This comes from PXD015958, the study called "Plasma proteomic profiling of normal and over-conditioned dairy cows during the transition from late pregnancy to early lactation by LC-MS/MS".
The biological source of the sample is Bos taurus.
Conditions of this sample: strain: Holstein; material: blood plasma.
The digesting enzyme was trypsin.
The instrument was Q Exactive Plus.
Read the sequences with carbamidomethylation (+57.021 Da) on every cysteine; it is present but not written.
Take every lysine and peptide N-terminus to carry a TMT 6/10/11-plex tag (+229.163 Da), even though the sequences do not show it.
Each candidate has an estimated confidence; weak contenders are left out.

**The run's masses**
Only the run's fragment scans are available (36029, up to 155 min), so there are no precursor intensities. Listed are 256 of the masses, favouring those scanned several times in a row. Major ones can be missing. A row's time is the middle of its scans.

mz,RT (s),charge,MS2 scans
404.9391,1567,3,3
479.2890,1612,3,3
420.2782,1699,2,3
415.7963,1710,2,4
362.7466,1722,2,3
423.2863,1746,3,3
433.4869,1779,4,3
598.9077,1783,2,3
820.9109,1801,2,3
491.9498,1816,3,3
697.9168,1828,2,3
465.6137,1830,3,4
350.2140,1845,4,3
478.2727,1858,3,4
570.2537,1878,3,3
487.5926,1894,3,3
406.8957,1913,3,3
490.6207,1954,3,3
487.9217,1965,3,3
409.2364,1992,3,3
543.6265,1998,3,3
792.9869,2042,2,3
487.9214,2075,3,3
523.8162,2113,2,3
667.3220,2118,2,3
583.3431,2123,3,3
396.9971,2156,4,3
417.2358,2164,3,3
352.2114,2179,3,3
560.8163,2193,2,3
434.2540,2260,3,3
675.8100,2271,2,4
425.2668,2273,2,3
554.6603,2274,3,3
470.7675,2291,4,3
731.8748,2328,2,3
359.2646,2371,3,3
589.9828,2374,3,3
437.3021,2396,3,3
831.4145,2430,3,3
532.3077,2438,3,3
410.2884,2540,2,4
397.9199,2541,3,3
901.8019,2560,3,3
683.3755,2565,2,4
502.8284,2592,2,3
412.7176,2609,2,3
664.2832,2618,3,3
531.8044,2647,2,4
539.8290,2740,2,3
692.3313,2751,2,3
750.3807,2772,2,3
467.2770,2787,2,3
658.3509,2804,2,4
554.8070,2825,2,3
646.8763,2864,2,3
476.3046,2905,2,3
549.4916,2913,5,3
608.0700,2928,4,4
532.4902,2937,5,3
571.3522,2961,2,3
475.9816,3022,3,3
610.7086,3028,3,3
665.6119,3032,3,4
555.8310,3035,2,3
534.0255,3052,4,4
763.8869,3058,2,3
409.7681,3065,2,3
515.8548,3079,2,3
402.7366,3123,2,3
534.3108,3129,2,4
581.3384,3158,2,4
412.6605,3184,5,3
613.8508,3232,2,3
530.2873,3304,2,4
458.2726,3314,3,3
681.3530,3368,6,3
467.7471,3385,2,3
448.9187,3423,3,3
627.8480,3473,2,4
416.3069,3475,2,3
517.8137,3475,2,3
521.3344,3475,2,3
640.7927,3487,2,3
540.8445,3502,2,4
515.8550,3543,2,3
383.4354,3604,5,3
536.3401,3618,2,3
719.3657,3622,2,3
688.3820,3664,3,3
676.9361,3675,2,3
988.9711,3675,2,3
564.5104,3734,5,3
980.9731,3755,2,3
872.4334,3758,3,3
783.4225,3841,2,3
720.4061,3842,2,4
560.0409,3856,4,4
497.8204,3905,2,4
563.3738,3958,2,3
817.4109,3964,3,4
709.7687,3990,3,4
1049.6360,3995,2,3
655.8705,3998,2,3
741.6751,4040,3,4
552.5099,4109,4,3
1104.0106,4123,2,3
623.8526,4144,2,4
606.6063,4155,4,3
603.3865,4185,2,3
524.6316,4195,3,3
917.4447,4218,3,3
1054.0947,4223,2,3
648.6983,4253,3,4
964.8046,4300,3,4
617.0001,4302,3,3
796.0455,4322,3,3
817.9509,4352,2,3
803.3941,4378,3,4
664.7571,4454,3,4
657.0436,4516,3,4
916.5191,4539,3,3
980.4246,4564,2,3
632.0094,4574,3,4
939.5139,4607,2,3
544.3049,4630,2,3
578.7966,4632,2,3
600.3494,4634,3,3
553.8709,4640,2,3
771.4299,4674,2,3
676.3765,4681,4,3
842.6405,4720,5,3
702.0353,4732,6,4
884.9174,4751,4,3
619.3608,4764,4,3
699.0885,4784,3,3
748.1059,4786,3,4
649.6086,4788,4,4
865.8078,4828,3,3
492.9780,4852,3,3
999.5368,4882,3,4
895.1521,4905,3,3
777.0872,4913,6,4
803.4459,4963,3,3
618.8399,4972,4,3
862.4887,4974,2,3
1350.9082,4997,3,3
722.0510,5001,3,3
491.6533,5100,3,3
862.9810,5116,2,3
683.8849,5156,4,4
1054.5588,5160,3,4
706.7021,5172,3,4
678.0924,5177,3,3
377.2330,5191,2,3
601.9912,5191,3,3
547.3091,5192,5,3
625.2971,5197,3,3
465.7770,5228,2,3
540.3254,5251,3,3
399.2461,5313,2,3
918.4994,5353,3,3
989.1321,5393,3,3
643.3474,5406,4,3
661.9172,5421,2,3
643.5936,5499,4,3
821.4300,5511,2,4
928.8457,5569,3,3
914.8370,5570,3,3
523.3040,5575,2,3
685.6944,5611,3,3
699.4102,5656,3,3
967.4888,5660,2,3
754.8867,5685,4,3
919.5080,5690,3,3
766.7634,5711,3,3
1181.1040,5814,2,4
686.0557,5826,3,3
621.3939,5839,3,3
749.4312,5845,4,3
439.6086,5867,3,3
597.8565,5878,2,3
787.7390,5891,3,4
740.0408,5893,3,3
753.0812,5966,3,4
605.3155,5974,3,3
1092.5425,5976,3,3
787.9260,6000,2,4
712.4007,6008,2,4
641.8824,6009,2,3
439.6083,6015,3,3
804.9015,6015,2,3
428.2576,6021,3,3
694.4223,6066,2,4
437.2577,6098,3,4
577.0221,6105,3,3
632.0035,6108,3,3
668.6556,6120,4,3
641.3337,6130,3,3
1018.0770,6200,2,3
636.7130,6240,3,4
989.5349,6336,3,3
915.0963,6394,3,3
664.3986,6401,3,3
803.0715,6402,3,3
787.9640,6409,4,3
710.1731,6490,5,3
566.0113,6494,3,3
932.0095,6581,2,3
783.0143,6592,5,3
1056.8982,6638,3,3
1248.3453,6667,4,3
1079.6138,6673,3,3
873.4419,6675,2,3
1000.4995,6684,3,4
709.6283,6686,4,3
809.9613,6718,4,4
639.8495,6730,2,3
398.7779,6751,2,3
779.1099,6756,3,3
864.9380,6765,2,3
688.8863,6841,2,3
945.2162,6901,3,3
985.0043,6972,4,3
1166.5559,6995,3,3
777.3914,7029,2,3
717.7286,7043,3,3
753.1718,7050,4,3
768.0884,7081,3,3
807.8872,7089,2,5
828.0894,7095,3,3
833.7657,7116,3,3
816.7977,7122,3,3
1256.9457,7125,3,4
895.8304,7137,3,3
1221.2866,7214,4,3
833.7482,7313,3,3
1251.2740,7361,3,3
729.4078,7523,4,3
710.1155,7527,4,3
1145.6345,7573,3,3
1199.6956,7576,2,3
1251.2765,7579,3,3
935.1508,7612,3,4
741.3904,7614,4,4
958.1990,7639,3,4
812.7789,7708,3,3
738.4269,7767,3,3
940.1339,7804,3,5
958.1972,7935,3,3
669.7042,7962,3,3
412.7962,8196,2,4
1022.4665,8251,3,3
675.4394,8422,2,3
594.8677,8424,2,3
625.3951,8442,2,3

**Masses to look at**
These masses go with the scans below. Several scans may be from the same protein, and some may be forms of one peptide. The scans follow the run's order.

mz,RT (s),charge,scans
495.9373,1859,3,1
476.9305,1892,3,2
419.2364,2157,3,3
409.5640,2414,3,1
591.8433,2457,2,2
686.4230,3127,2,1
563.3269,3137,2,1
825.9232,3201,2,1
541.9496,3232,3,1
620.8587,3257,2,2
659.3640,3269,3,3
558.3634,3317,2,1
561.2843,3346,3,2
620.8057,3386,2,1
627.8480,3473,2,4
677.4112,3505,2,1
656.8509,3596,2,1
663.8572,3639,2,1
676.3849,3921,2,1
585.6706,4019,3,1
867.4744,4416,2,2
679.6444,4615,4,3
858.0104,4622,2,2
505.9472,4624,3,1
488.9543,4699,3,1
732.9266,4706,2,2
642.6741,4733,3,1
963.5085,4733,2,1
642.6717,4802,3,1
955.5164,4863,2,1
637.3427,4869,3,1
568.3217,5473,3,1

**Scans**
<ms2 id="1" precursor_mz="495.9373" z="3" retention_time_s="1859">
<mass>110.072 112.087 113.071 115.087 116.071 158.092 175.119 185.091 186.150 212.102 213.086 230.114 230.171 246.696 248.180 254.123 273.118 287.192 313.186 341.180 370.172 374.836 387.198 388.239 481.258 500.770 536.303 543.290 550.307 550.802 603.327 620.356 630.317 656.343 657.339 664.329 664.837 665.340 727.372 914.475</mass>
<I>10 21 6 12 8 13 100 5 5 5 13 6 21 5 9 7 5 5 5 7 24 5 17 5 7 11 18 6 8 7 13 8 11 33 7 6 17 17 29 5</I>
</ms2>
Assignment: GTTNRPSGVPDR (0.99)
What each peak is: immonium R-NH3 = 112.087, y1-NH3 = 158.092, y1 = 175.119, int. PS = 185.091, int. PD = 213.086, intact tag = 230.171, y2-NH3 = 273.118, b1 = 287.192, int. PSGV = 341.180, y3-NH3 = 370.172, y3 = 387.198, b2 = 388.239, b8++ = 500.770, y5 = 543.290, b9++ = 550.307, b4 = 603.327, y6 = 630.317, b11++ = 656.343, y7 = 727.372

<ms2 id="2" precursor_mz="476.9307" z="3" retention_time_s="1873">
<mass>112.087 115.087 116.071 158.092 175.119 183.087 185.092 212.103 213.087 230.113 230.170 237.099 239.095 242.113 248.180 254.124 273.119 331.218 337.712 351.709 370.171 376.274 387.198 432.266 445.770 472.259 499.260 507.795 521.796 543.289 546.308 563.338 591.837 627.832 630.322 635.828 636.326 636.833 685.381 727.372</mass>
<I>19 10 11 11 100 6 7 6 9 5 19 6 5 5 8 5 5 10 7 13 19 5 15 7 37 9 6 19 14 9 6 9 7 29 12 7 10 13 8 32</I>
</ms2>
Relative to scan 1, this peptide measures about 57.02 Da lighter. Recurring here: that scan's y1, y3, y5, y6 and y7. Moved by the same mass, divided by the ion's charge: that scan's b2 to 331.218 (b1 here), b4 to 546.308 (b3 here), b8++ to 472.259 (b7++ here), b9++ to 521.796 (b8++ here), b11++ to 627.832 (b10++ here).
Assignment: TTNRPSGVPDR (0.99)
What each peak is: immonium R-NH3 = 112.087, y1-NH3 = 158.092, y1 = 175.119, int. PS = 185.092, int. PD = 213.087, intact tag = 230.170, int. PSG = 242.113, y2-NH3 = 273.119, b1 = 331.218, b4++ = 351.709, y3-NH3 = 370.171, y3 = 387.198, b2 = 432.266, b7++ = 472.259, y9++ = 499.260, b8++ = 521.796, y5 = 543.289, b3 = 546.308, b10++ = 627.832, y6 = 630.322, b4-NH3 = 685.381, y7 = 727.372

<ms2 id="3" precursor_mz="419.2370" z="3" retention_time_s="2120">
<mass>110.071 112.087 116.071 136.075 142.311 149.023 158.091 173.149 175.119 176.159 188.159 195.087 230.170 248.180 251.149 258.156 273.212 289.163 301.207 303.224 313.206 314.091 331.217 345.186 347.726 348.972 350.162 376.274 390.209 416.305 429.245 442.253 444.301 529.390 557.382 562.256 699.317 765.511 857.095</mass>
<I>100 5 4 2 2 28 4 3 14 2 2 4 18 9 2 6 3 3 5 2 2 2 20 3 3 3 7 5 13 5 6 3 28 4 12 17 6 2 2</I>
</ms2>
Assignment: TLIYGDTSR selected as M+1 (0.95)
What each peak is: immonium R-NH3 = 112.087, immonium Y = 136.075, y1-NH3 = 158.091, y1 = 175.119, intact tag = 230.170, a1 = 303.224, b1 = 331.217, y3-H2O = 345.186, a2 = 416.305, b2 = 444.301, a3 = 529.390, b3 = 557.382

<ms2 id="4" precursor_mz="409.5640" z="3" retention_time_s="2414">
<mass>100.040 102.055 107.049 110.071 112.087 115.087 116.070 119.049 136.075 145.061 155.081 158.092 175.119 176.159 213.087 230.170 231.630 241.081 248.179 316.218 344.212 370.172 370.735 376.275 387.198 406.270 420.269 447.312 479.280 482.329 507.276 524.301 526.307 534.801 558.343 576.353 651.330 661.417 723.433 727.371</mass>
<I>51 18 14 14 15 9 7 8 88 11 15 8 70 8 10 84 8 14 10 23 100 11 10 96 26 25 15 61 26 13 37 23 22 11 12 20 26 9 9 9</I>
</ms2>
Compared with scan 2, the neutral mass is about 202.10 Da lighter. The peaks in common include that scan's y1, y3 and y7. Shifted by that mass: that scan's b3 to 344.212 (b1 here).
Assignment: NRPSGVPDR (0.98)
What each peak is: immonium R-NH3 = 112.087, y1-NH3 = 158.092, y1 = 175.119, intact tag = 230.170, a1 = 316.218, b1 = 344.212, y3-NH3 = 370.172, y3 = 387.198, y7 = 727.371

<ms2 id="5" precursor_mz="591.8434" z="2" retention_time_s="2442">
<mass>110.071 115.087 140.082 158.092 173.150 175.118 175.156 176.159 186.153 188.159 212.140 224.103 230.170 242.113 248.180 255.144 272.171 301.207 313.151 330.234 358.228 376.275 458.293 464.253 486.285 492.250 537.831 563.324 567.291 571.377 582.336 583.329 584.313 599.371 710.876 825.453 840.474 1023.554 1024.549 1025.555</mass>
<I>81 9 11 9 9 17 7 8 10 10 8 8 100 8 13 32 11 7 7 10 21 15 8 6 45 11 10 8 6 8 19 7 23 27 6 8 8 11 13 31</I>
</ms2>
Assignment: QQIPGSAPR (0.99)
What each peak is: y1-NH3 = 158.092, y1 = 175.118, int. PGS-H2O = 224.103, intact tag = 230.170, int. PGS = 242.113, y2-NH3 = 255.144, y2 = 272.171, int. PGSA = 313.151, a1 = 330.234, b1 = 358.228, a2 = 458.293, b2 = 486.285, y6-NH3 = 567.291, a3 = 571.377, p-NH3++ = 583.329, y6 = 584.313, b3 = 599.371, y8 = 825.453, b6 = 840.474

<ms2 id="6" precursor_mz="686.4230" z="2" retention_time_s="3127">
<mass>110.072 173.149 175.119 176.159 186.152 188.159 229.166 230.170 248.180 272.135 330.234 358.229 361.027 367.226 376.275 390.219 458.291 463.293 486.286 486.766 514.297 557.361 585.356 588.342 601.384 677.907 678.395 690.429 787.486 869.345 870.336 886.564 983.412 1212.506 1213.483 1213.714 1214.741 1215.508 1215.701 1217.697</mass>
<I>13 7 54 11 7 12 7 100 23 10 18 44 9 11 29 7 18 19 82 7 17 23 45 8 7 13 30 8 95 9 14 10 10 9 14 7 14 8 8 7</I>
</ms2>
Assignment: QQVPGSGLK (0.99)
What each peak is: intact tag = 230.170, a1 = 330.234, b1 = 358.229, y1 = 376.275, a2 = 458.291, b2 = 486.286, a3 = 557.361, b3 = 585.356, p-NH3++ = 677.907, y5 = 690.429, y6 = 787.486

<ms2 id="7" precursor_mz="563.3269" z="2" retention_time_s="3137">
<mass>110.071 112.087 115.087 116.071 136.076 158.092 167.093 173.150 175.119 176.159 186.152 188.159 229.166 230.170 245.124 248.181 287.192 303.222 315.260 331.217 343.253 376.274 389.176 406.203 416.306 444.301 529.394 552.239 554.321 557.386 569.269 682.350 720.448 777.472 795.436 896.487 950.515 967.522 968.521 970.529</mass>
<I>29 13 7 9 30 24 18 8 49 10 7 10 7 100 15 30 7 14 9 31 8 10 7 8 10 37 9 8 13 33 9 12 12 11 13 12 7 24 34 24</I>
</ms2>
Assignment: TIIYGSSR (0.99)
What each peak is: immonium R-NH3 = 112.087, immonium Y = 136.076, y1-NH3 = 158.092, y1 = 175.119, intact tag = 230.170, y2-NH3 = 245.124, a1 = 303.222, b1 = 331.217, y4-NH3 = 389.176, y4 = 406.203, a2 = 416.306, b2 = 444.301, a3 = 529.394, y5-NH3 = 552.239, p-H2O++ = 554.321, b3 = 557.386, y5 = 569.269, y6 = 682.350, b4 = 720.448, b5 = 777.472, y7 = 795.436

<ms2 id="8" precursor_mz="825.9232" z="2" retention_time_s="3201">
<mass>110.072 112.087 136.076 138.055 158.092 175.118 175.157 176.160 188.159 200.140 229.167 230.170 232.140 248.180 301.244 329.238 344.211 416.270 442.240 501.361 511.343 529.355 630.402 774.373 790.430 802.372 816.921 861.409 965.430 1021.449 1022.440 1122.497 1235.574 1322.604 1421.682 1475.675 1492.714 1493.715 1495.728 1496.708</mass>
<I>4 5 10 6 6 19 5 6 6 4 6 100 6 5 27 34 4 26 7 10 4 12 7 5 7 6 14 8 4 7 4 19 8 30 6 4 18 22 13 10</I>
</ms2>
Assignment: VSITCSGRSNNIGG (0.90)
What each peak is: immonium R-NH3 = 112.087, intact tag = 230.170, a1 = 301.244, b1 = 329.238, b2 = 416.270, a3 = 501.361, b3-H2O = 511.343, b3 = 529.355, b4 = 630.402, y8 = 774.373, b5 = 790.430, p-H2O++ = 816.921, y9 = 861.409, y10 = 1021.449, y11 = 1122.497, y12 = 1235.574, y13 = 1322.604

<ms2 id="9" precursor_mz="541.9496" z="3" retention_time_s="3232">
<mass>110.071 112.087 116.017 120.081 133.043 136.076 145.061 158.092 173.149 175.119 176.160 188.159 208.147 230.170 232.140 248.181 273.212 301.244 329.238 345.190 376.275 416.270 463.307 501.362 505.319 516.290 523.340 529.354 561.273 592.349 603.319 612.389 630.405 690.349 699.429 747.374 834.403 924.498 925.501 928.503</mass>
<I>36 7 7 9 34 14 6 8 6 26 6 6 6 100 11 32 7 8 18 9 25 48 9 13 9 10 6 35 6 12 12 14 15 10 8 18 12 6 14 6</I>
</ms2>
Assignment: VSITCSGSSGNIGR (0.99)
What each peak is: immonium R-NH3 = 112.087, immonium C(cam) = 133.043, int. SG = 145.061, y1-NH3 = 158.092, y1 = 175.119, intact tag = 230.170, y2 = 232.140, a1 = 301.244, b1 = 329.238, b2 = 416.270, a3 = 501.362, y5 = 516.290, b3 = 529.354, y6 = 603.319, b4-H2O = 612.389, b4 = 630.405, y7 = 690.349, y8 = 747.374, y9 = 834.403

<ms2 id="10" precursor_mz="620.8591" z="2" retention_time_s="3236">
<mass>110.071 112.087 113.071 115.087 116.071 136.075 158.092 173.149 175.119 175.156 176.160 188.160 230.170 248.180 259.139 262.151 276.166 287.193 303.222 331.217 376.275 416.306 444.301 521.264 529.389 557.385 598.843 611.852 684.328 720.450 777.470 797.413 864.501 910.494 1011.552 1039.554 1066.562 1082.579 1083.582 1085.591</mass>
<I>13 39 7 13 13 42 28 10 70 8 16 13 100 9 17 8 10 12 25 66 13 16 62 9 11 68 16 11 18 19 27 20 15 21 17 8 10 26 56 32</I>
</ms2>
Assignment: no reliable match

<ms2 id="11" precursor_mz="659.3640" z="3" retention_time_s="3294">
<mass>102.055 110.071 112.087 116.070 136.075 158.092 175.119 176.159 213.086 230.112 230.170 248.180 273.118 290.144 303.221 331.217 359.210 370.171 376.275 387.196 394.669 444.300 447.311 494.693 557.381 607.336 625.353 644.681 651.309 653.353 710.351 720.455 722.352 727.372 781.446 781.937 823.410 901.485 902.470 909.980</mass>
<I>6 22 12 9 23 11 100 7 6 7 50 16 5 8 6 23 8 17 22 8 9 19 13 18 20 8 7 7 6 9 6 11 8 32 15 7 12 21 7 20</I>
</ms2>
Against scan 1, the neutral mass is about 490.28 Da heavier. Recurring here: that scan's y1, y3 and y7. Shifted by that mass, divided by the ion's charge: scan 1's b11++ to 901.485 (b15++ here).
Assignment: TIIYGTTNRPSGVPDR (0.99)
What each peak is: immonium R-NH3 = 112.087, immonium Y = 136.075, y1-NH3 = 158.092, y1 = 175.119, int. PD = 213.086, intact tag = 230.170, y2-NH3 = 273.118, y2 = 290.144, a1 = 303.221, b1 = 331.217, y3-NH3 = 370.171, y3 = 387.196, b2 = 444.300, b3 = 557.381, b9++ = 625.353, p-H2O+++ = 653.353, y13++ = 710.351, b4 = 720.455, y7 = 727.372, b15++ = 901.485

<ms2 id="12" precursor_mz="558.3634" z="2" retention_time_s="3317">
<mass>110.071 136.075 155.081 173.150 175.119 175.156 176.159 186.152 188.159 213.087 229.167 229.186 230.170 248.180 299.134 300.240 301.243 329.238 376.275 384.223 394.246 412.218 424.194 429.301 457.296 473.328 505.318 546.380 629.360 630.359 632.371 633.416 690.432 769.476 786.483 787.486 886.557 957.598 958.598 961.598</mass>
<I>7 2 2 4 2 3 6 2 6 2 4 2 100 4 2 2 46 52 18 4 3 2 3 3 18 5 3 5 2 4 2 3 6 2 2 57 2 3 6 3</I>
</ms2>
Compared with scan 6, this peptide measures about 256.12 Da lighter. Shared peaks include that scan's y1, y5 and y6. Moved by the same mass: scan 6's b3 to 329.238 (b1 here).
Assignment: VPGSGLK (0.98)
What each peak is: int. PG = 155.081, intact tag = 230.170, int. PGSG = 299.134, a1 = 301.243, b1 = 329.238, y1 = 376.275, y6++ = 394.246, int. PGSGL = 412.218, y3 = 546.380, y4 = 633.416, y5 = 690.432, y6-H2O = 769.476, y6 = 787.486

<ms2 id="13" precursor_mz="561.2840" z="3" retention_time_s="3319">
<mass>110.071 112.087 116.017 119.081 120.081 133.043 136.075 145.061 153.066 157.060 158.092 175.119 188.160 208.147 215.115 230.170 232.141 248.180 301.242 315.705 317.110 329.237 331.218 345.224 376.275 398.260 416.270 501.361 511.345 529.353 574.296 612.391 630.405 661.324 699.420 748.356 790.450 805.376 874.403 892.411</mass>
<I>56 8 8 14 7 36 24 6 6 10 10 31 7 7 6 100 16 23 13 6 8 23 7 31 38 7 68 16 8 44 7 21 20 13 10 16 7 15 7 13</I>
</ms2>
Assignment: VSITCSGSSNN[Deamidated]IGR (0.85); or VSITCSGSSN[Deamidated]NIGR (0.15)
The fragments leave the site open.
What each peak is, assuming the first: immonium R-NH3 = 112.087, immonium C(cam) = 133.043, int. SG = 145.061, y1-NH3 = 158.092, y1 = 175.119, y2-NH3 = 215.115, intact tag = 230.170, y2 = 232.141, a1 = 301.242, int. SNN[Deamidated] = 317.110, b1 = 329.237, y3 = 345.224, b2-H2O = 398.260, b2 = 416.270, a3 = 501.361, b3-H2O = 511.345, b3 = 529.353, y5 = 574.296, b4-H2O = 612.391, b4 = 630.405, y6 = 661.324, y7 = 748.356, y8 = 805.376, y9-H2O = 874.403, y9 = 892.411

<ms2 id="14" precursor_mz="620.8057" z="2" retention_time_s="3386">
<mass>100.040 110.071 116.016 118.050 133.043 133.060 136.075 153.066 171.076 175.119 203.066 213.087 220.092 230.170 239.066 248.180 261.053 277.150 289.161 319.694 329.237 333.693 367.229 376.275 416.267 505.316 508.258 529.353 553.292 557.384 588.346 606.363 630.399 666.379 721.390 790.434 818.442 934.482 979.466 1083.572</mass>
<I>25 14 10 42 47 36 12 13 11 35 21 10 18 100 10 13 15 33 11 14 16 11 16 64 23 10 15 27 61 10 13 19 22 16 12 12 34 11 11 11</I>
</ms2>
Compared with scan 13, the neutral mass is about 441.23 Da lighter. Shared peaks include scan 13's b1, b2, b3 and b4. Shifted by that mass: scan 13's y5 to 133.060 (y1 here), y6 to 220.092 (y2 here).
Assignment: VSITCSGSSN (0.99)
What each peak is: immonium C(cam) = 133.043, y1 = 133.060, y2-NH3 = 203.066, y2 = 220.092, intact tag = 230.170, b1 = 329.237, b2 = 416.267, b3 = 529.353, b4 = 630.399, b5 = 790.434, b7 = 934.482

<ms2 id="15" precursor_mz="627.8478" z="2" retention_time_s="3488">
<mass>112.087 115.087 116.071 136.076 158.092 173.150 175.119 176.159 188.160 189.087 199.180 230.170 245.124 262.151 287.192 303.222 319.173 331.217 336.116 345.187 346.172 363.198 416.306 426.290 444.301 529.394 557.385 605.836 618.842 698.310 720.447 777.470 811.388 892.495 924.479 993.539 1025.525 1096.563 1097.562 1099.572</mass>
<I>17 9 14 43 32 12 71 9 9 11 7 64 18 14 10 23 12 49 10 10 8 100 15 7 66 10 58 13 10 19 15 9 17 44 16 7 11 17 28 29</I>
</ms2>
Assignment: TLIYGDTSR (0.99)
What each peak is: immonium R-NH3 = 112.087, immonium Y = 136.076, y1-NH3 = 158.092, y1 = 175.119, int. TS = 189.087, intact tag = 230.170, y2-NH3 = 245.124, y2 = 262.151, a1 = 303.222, b1 = 331.217, int. YGD = 336.116, y3-H2O = 345.187, y3-NH3 = 346.172, y3 = 363.198, a2 = 416.306, b2-H2O = 426.290, b2 = 444.301, a3 = 529.394, b3 = 557.385, p-H2O++ = 618.842, y6 = 698.310, b4 = 720.447, b5 = 777.470, y7 = 811.388, b6 = 892.495, y8 = 924.479, b7 = 993.539

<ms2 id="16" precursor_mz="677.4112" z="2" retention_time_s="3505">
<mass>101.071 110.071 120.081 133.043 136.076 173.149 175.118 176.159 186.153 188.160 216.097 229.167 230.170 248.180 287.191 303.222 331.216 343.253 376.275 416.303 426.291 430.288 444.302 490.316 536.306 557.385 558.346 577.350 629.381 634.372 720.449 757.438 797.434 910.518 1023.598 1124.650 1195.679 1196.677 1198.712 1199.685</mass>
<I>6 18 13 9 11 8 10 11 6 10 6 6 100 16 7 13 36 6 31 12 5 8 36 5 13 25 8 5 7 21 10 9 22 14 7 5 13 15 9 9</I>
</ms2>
Assignment: TIIYGNSK (0.98)
What each peak is: immonium Y = 136.076, intact tag = 230.170, a1 = 303.222, b1 = 331.216, y1 = 376.275, a2 = 416.303, b2-H2O = 426.291, b2 = 444.302, b3 = 557.385, y3 = 577.350, y4 = 634.372, b4 = 720.449, y5 = 797.434, y6 = 910.518, y7 = 1023.598

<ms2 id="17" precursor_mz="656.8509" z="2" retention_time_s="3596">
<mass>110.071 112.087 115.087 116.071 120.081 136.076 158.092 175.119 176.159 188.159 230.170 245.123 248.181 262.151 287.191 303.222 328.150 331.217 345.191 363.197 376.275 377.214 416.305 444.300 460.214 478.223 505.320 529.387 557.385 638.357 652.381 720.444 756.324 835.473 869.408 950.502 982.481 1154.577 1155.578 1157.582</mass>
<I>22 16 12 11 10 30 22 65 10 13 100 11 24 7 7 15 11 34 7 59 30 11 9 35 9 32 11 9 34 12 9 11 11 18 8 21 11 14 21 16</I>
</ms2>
Assignment: TLIYDDTSR (0.99)
What each peak is: immonium R-NH3 = 112.087, immonium Y = 136.076, y1-NH3 = 158.092, y1 = 175.119, intact tag = 230.170, y2-NH3 = 245.123, y2 = 262.151, a1 = 303.222, b1 = 331.217, y3-H2O = 345.191, y3 = 363.197, a2 = 416.305, b2 = 444.300, y4-H2O = 460.214, y4 = 478.223, a3 = 529.387, b3 = 557.385, b4 = 720.444, b5 = 835.473, b6 = 950.502, y8 = 982.481

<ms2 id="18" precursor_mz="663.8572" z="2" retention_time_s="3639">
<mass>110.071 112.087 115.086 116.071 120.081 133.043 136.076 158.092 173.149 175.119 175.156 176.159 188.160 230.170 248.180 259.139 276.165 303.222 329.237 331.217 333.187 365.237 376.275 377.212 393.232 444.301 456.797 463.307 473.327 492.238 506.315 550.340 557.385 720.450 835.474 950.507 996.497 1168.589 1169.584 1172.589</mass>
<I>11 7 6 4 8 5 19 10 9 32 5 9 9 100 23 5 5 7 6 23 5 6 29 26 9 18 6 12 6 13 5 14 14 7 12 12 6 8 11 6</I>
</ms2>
Assignment: unknown

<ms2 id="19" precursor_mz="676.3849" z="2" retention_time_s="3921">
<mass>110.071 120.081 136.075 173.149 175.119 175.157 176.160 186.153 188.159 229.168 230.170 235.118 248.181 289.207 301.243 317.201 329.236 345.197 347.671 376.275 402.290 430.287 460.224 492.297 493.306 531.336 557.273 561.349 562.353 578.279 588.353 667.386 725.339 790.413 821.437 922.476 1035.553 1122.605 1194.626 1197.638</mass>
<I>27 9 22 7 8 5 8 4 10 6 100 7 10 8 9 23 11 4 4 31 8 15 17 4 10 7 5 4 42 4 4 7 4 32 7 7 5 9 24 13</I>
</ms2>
Assignment: SLTGSDWK (0.99)
What each peak is: intact tag = 230.170, a1 = 289.207, b1 = 317.201, y1 = 376.275, a2 = 402.290, b2 = 430.287, b3 = 531.336, y2 = 562.353, b4 = 588.353, p-H2O++ = 667.386, b6 = 790.413, y5 = 821.437, y6 = 922.476, y7 = 1035.553

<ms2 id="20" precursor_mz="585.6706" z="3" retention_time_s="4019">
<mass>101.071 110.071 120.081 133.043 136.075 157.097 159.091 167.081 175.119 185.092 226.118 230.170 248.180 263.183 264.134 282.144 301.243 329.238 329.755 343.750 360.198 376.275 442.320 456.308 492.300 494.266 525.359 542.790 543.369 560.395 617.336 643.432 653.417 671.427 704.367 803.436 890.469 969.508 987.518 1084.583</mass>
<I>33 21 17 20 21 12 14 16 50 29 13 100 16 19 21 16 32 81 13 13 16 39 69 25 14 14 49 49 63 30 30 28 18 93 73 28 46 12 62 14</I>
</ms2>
Assignment: VLTQPPSVSGSLGQR (0.99)
What each peak is: immonium Q = 101.071, int. PS-CO = 157.097, int. PS-H2O = 167.081, y1 = 175.119, int. PS = 185.092, int. QP = 226.118, intact tag = 230.170, int. PPS-H2O = 264.134, int. PPS = 282.144, a1 = 301.243, b1 = 329.238, y3 = 360.198, b2 = 442.320, y10++ = 494.266, b3-H2O = 525.359, y11++ = 542.790, b3 = 543.369, y6 = 617.336, a4 = 643.432, b4-H2O = 653.417, b4 = 671.427, y7 = 704.367, y8 = 803.436, y9 = 890.469, y10-H2O = 969.508, y10 = 987.518

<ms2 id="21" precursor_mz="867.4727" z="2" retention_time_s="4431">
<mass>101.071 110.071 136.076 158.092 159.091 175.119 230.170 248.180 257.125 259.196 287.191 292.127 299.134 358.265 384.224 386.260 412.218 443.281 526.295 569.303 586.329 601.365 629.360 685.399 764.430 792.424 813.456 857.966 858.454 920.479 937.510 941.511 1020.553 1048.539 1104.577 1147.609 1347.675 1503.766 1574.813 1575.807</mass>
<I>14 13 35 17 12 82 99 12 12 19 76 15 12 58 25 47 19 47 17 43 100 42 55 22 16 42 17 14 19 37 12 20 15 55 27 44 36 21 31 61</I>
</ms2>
Assignment: VDWYQQVPGSGLR (0.90)
What each peak is: immonium Q = 101.071, immonium Y = 136.076, y1-NH3 = 158.092, immonium W = 159.091, y1 = 175.119, intact tag = 230.170, int. PGSG = 299.134, int. PGSGL = 412.218, y6-NH3 = 569.303, y6 = 586.329, y7 = 685.399, y8 = 813.456, p-H2O++ = 858.454, y9 = 941.511, y10 = 1104.577

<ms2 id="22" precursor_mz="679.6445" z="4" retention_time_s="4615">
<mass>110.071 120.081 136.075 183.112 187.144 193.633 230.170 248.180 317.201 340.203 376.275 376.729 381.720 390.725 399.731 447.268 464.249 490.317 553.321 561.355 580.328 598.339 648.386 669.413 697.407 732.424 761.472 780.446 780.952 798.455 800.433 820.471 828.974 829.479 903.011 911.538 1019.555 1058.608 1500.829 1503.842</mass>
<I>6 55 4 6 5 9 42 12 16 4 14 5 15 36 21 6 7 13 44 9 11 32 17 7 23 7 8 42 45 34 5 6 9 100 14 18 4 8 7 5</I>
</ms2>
Assignment: SPPSVTLFPPSKEELSANK (0.99)
What each peak is: immonium F = 120.081, intact tag = 230.170, b1 = 317.201, y1 = 376.275, y2 = 490.317, y11+++ = 553.321, y3 = 561.355, b4-H2O = 580.328, b4 = 598.339, y4 = 648.386, a5 = 669.413, b5 = 697.407, y9++ = 732.424, y5 = 761.472, b6-H2O = 780.446, y10++ = 780.952, b6 = 798.455, int. PSKEE = 800.433, y11-H2O++ = 820.471, y11++ = 829.479, y12++ = 903.011, b7 = 911.538, y7 = 1019.555, b8 = 1058.608

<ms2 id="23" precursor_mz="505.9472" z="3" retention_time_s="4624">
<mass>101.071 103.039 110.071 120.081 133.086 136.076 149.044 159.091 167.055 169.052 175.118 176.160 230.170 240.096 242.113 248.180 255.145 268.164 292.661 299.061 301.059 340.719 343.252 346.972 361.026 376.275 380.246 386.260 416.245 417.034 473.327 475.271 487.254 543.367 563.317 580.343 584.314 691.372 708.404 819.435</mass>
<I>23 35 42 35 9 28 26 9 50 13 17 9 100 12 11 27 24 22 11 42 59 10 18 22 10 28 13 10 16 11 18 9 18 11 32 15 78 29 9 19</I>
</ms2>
Against scan 5, this peptide measures about 333.15 Da heavier. Recurring here: scan 5's y1 and y6. Shifted by that mass: scan 5's b1 to 691.372 (b3 here), b2 to 819.435 (b4 here).
Assignment: WFQQIPGSAPR (0.99)
What each peak is: immonium Q = 101.071, immonium F = 120.081, immonium W = 159.091, y1 = 175.118, intact tag = 230.170, int. PGS = 242.113, y2-NH3 = 255.145, int. IPG = 268.164, y6++ = 292.661, b1 = 416.245, b2 = 563.317, y6 = 584.314, b3 = 691.372, b4 = 819.435

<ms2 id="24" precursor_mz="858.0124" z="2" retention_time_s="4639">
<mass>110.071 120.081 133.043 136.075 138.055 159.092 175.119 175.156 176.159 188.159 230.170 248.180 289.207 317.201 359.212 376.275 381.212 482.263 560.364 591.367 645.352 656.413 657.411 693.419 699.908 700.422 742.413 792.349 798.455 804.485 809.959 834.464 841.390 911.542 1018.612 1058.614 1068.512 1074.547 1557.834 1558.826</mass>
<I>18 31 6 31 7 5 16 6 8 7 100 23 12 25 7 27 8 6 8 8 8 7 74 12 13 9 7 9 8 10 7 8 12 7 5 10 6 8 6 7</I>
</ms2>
Against scan 22, this peptide measures about 1000.54 Da lighter. The peaks in common include that scan's b1, b6, b7, b8 and y1.
Assignment: SPPSVTLFPPSK (0.99)
What each peak is: immonium F = 120.081, intact tag = 230.170, a1 = 289.207, b1 = 317.201, y1 = 376.275, int. PPSV = 381.212, int. PPSVT = 482.263, y3 = 560.364, y4 = 657.411, y11++ = 699.908, b6 = 798.455, y5 = 804.485, b7 = 911.542, y7 = 1018.612, b8 = 1058.614

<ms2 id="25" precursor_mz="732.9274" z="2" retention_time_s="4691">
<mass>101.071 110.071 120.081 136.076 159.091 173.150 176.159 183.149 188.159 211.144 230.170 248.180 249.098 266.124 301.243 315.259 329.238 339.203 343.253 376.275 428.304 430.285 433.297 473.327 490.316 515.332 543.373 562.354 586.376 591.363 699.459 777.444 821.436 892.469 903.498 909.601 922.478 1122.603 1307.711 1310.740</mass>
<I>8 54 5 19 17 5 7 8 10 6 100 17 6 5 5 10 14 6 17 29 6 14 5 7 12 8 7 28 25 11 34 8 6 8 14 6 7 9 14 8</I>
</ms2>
Against scan 19, this peptide measures about 113.09 Da heavier. Recurring here: scan 19's y1, y2, y5 and y6. Moved by the same mass: that scan's b1 to 430.285 (b2 here), b2 to 543.373 (b3 here), b6 to 903.498 (b7 here).
Assignment: LSLTGSDWK (0.99)
What each peak is: immonium W = 159.091, intact tag = 230.170, a1 = 315.259, b1 = 343.253, y1 = 376.275, b2 = 430.285, b3 = 543.373, y2 = 562.354, y5 = 821.436, b7 = 903.498, y6 = 922.478, y8 = 1122.603

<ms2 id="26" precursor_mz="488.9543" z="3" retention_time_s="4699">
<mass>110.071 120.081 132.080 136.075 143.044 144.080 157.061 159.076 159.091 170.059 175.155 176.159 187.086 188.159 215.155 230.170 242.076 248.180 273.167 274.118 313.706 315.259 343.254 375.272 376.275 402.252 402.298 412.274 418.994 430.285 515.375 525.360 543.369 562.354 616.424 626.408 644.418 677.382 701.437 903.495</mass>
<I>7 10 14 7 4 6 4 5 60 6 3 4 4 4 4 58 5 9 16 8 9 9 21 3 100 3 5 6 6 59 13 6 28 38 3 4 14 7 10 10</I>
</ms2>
The same neutral mass as scan 25, at another charge and at about the same time. Recurring here: that scan's b1, b2, b3, b7, y1 and y2.
Assignment: LSLTGSDWK (0.99)
What each peak is: int. TG = 159.076, immonium W = 159.091, intact tag = 230.170, y2-NH3++ = 273.167, a1 = 315.259, b1 = 343.254, y1 = 376.275, b2-H2O = 412.274, b2 = 430.285, a3 = 515.375, b3-H2O = 525.360, b3 = 543.369, y2 = 562.354, a4 = 616.424, b4-H2O = 626.408, b4 = 644.418, y3 = 677.382, b5 = 701.437, b7 = 903.495

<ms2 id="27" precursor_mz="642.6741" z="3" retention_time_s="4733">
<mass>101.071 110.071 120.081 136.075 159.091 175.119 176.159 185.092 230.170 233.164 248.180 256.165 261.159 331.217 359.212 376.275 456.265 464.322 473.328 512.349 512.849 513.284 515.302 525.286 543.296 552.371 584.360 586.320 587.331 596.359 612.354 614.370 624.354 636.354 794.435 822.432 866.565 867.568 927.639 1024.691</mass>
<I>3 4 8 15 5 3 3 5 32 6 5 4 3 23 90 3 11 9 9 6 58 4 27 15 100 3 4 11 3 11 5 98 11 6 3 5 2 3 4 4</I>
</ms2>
Assignment: YSVGWYQQVPGSGLR (0.90)
What each peak is: immonium Q = 101.071, immonium Y = 136.075, immonium W = 159.091, y1 = 175.119, intact tag = 230.170, y6 = 586.320, b4 = 636.354, a5 = 794.435, b5 = 822.432

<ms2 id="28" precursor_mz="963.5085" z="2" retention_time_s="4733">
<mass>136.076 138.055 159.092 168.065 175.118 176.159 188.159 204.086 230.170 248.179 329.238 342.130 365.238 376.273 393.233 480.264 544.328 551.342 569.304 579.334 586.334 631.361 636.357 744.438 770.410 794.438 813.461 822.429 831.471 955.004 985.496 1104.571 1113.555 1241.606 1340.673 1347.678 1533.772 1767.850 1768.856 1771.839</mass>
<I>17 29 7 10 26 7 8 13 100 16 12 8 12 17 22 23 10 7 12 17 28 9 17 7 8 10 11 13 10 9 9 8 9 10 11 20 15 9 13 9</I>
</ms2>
The same neutral mass as scan 27, in a different charge state and at about the same time. Shared peaks include that scan's b4, b5, y1 and y6.
Assignment: YSVGWYQQVPGSGLR (0.99)
What each peak is: immonium Y = 136.076, immonium W = 159.092, y1 = 175.118, intact tag = 230.170, a1 = 365.238, b1 = 393.233, b2 = 480.264, a3 = 551.342, y6-NH3 = 569.304, b3 = 579.334, y6 = 586.334, b4 = 636.357, a5 = 794.438, y8 = 813.461, b5 = 822.429, p-NH3++ = 955.004, b6 = 985.496, y10 = 1104.571, b7 = 1113.555, b8 = 1241.606, b9 = 1340.673, y12 = 1347.678, y14 = 1533.772

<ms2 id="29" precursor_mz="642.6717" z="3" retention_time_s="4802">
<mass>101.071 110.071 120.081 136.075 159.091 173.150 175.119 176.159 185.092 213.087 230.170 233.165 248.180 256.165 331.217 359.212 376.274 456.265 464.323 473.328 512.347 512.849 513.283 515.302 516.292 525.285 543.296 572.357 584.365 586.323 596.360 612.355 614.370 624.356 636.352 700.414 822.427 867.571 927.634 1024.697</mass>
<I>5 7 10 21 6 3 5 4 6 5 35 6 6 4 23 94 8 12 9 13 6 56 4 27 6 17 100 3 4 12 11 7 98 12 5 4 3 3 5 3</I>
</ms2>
Same precursor as scan 27. The peaks in common include that scan's b4, b5, y1 and y6.
Assignment: YSVGWYQQVPGSGLR (0.90)
What each peak is: immonium Q = 101.071, immonium Y = 136.075, immonium W = 159.091, y1 = 175.119, intact tag = 230.170, y6 = 586.323, b4 = 636.352, b5 = 822.427

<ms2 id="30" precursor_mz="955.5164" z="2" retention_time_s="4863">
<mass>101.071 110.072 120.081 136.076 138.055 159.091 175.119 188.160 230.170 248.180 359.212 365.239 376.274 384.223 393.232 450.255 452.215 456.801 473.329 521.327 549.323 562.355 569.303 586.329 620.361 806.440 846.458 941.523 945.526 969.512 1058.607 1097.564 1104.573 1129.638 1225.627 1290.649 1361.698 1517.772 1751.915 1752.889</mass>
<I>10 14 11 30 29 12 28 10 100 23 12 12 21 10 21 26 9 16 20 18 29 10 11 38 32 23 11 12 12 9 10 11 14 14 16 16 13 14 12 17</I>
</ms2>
Assignment: YAVGWYQQVPGSGLR (0.90)
What each peak is: immonium Q = 101.071, immonium Y = 136.076, immonium W = 159.091, y1 = 175.119, intact tag = 230.170, a1 = 365.239, b1 = 393.232, y6-NH3 = 569.303, y6 = 586.329, b4 = 620.361, b5 = 806.440, y9 = 941.523, b6 = 969.512, b7 = 1097.564, y10 = 1104.573, b8 = 1225.627, y11 = 1290.649, y14 = 1517.772

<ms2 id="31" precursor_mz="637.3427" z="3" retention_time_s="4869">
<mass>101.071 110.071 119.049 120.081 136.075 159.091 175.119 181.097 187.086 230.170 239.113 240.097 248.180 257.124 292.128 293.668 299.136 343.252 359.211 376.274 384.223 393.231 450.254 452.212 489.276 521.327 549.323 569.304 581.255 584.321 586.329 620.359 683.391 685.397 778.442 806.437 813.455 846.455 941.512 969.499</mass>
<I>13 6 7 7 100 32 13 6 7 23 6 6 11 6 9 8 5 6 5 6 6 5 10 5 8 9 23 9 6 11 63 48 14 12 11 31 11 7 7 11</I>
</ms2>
Same neutral mass as scan 30, at another charge and at about the same time. Recurring here: that scan's b1, b4, b5, b6, y1, y6 and y9.
Assignment: YAVGWYQQVPGSGLR (0.99)
What each peak is: immonium Q = 101.071, immonium Y = 136.075, immonium W = 159.091, y1 = 175.119, intact tag = 230.170, int. QQ = 257.124, int. YQ = 292.128, y6++ = 293.668, int. PGSG = 299.136, b1 = 393.231, y5 = 489.276, y6-NH3 = 569.304, y6 = 586.329, b4 = 620.359, y7 = 685.397, a5 = 778.442, b5 = 806.437, y8 = 813.455, y9 = 941.512, b6 = 969.499

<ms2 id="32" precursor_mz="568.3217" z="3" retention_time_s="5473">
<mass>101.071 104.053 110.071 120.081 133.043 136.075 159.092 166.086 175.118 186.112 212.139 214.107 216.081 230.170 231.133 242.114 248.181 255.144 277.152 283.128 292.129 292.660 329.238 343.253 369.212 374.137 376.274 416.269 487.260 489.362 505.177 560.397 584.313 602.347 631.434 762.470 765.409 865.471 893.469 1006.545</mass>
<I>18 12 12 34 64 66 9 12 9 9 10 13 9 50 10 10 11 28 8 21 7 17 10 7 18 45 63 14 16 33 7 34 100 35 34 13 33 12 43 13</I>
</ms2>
Assignment: VSWYQLIPGSAPR (0.99)
What each peak is: immonium Q = 101.071, immonium Y = 136.075, immonium W = 159.092, y1 = 175.118, intact tag = 230.170, int. PGS = 242.114, y2-NH3 = 255.144, int. YQ = 292.129, y6++ = 292.660, b1 = 329.238, b2 = 416.269, y5 = 487.260, y6 = 584.313, b3 = 602.347, b4 = 765.409, a5 = 865.471, b5 = 893.469, b6 = 1006.545

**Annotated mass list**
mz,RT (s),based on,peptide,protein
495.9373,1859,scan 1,GTTNRPSGVPDR,a variant or close relative of IGL@
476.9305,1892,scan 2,TTNRPSGVPDR,a variant or close relative of IGL@
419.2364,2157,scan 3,TLIYGDTSR selected as M+1,a variant or close relative of IGL@
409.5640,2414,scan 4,NRPSGVPDR,a variant or close relative of IGL@
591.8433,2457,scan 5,QQIPGSAPR,a variant or close relative of IGL@
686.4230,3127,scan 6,QQVPGSGLK,a variant or close relative of IGL@
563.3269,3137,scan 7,TIIYGSSR,a variant or close relative of IGL@
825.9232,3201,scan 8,VSITCSGRSNNIGG,a variant or close relative of IGL@
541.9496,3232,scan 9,VSITCSGSSGNIGR,a variant or close relative of IGL@
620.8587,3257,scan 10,not assigned,-
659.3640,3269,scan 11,TIIYGTTNRPSGVPDR,a variant or close relative of IGL@
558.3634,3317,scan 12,VPGSGLK,a variant or close relative of IGL@
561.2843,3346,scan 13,VSITCSGSSNN[Deamidated]IGR (site uncertain),a variant or close relative of IGL@
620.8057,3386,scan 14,VSITCSGSSN,a variant or close relative of IGL@
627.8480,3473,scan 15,TLIYGDTSR,a variant or close relative of IGL@
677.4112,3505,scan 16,TIIYGNSK,a variant or close relative of IGL@
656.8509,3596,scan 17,TLIYDDTSR,a variant or close relative of IGL@
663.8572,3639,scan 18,not assigned,-
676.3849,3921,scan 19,SLTGSDWK,a variant or close relative of IGL@
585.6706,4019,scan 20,VLTQPPSVSGSLGQR,a variant or close relative of IGL@
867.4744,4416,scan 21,VDWYQQVPGSGLR,a variant or close relative of IGL@
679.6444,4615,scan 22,SPPSVTLFPPSKEELSANK,a variant or close relative of IGL@
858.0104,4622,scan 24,SPPSVTLFPPSK,a variant or close relative of IGL@
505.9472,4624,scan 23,WFQQIPGSAPR,a variant or close relative of IGL@
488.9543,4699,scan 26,LSLTGSDWK,a variant or close relative of IGL@
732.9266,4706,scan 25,LSLTGSDWK,a variant or close relative of IGL@
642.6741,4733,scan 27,YSVGWYQQVPGSGLR,a variant or close relative of IGL@
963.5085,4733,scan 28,YSVGWYQQVPGSGLR,a variant or close relative of IGL@
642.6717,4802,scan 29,YSVGWYQQVPGSGLR,a variant or close relative of IGL@
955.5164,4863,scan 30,YAVGWYQQVPGSGLR,a variant or close relative of IGL@
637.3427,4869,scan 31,YAVGWYQQVPGSGLR,a variant or close relative of IGL@
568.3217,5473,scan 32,VSWYQLIPGSAPR,a variant or close relative of IGL@

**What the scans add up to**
- Scans 1, 2, 3, 4, 5, 6, 7, 8, 9, 11, 12, 13, 14, 15, 16, 17, 19, 20, 21, 22, 23, 24, 25, 26, 27, 28, 29, 30, 31 and 32: 25 peptides of Immunoglobulin light chain, lambda gene cluster (IGL@, Q1RMN8) or of its close relatives.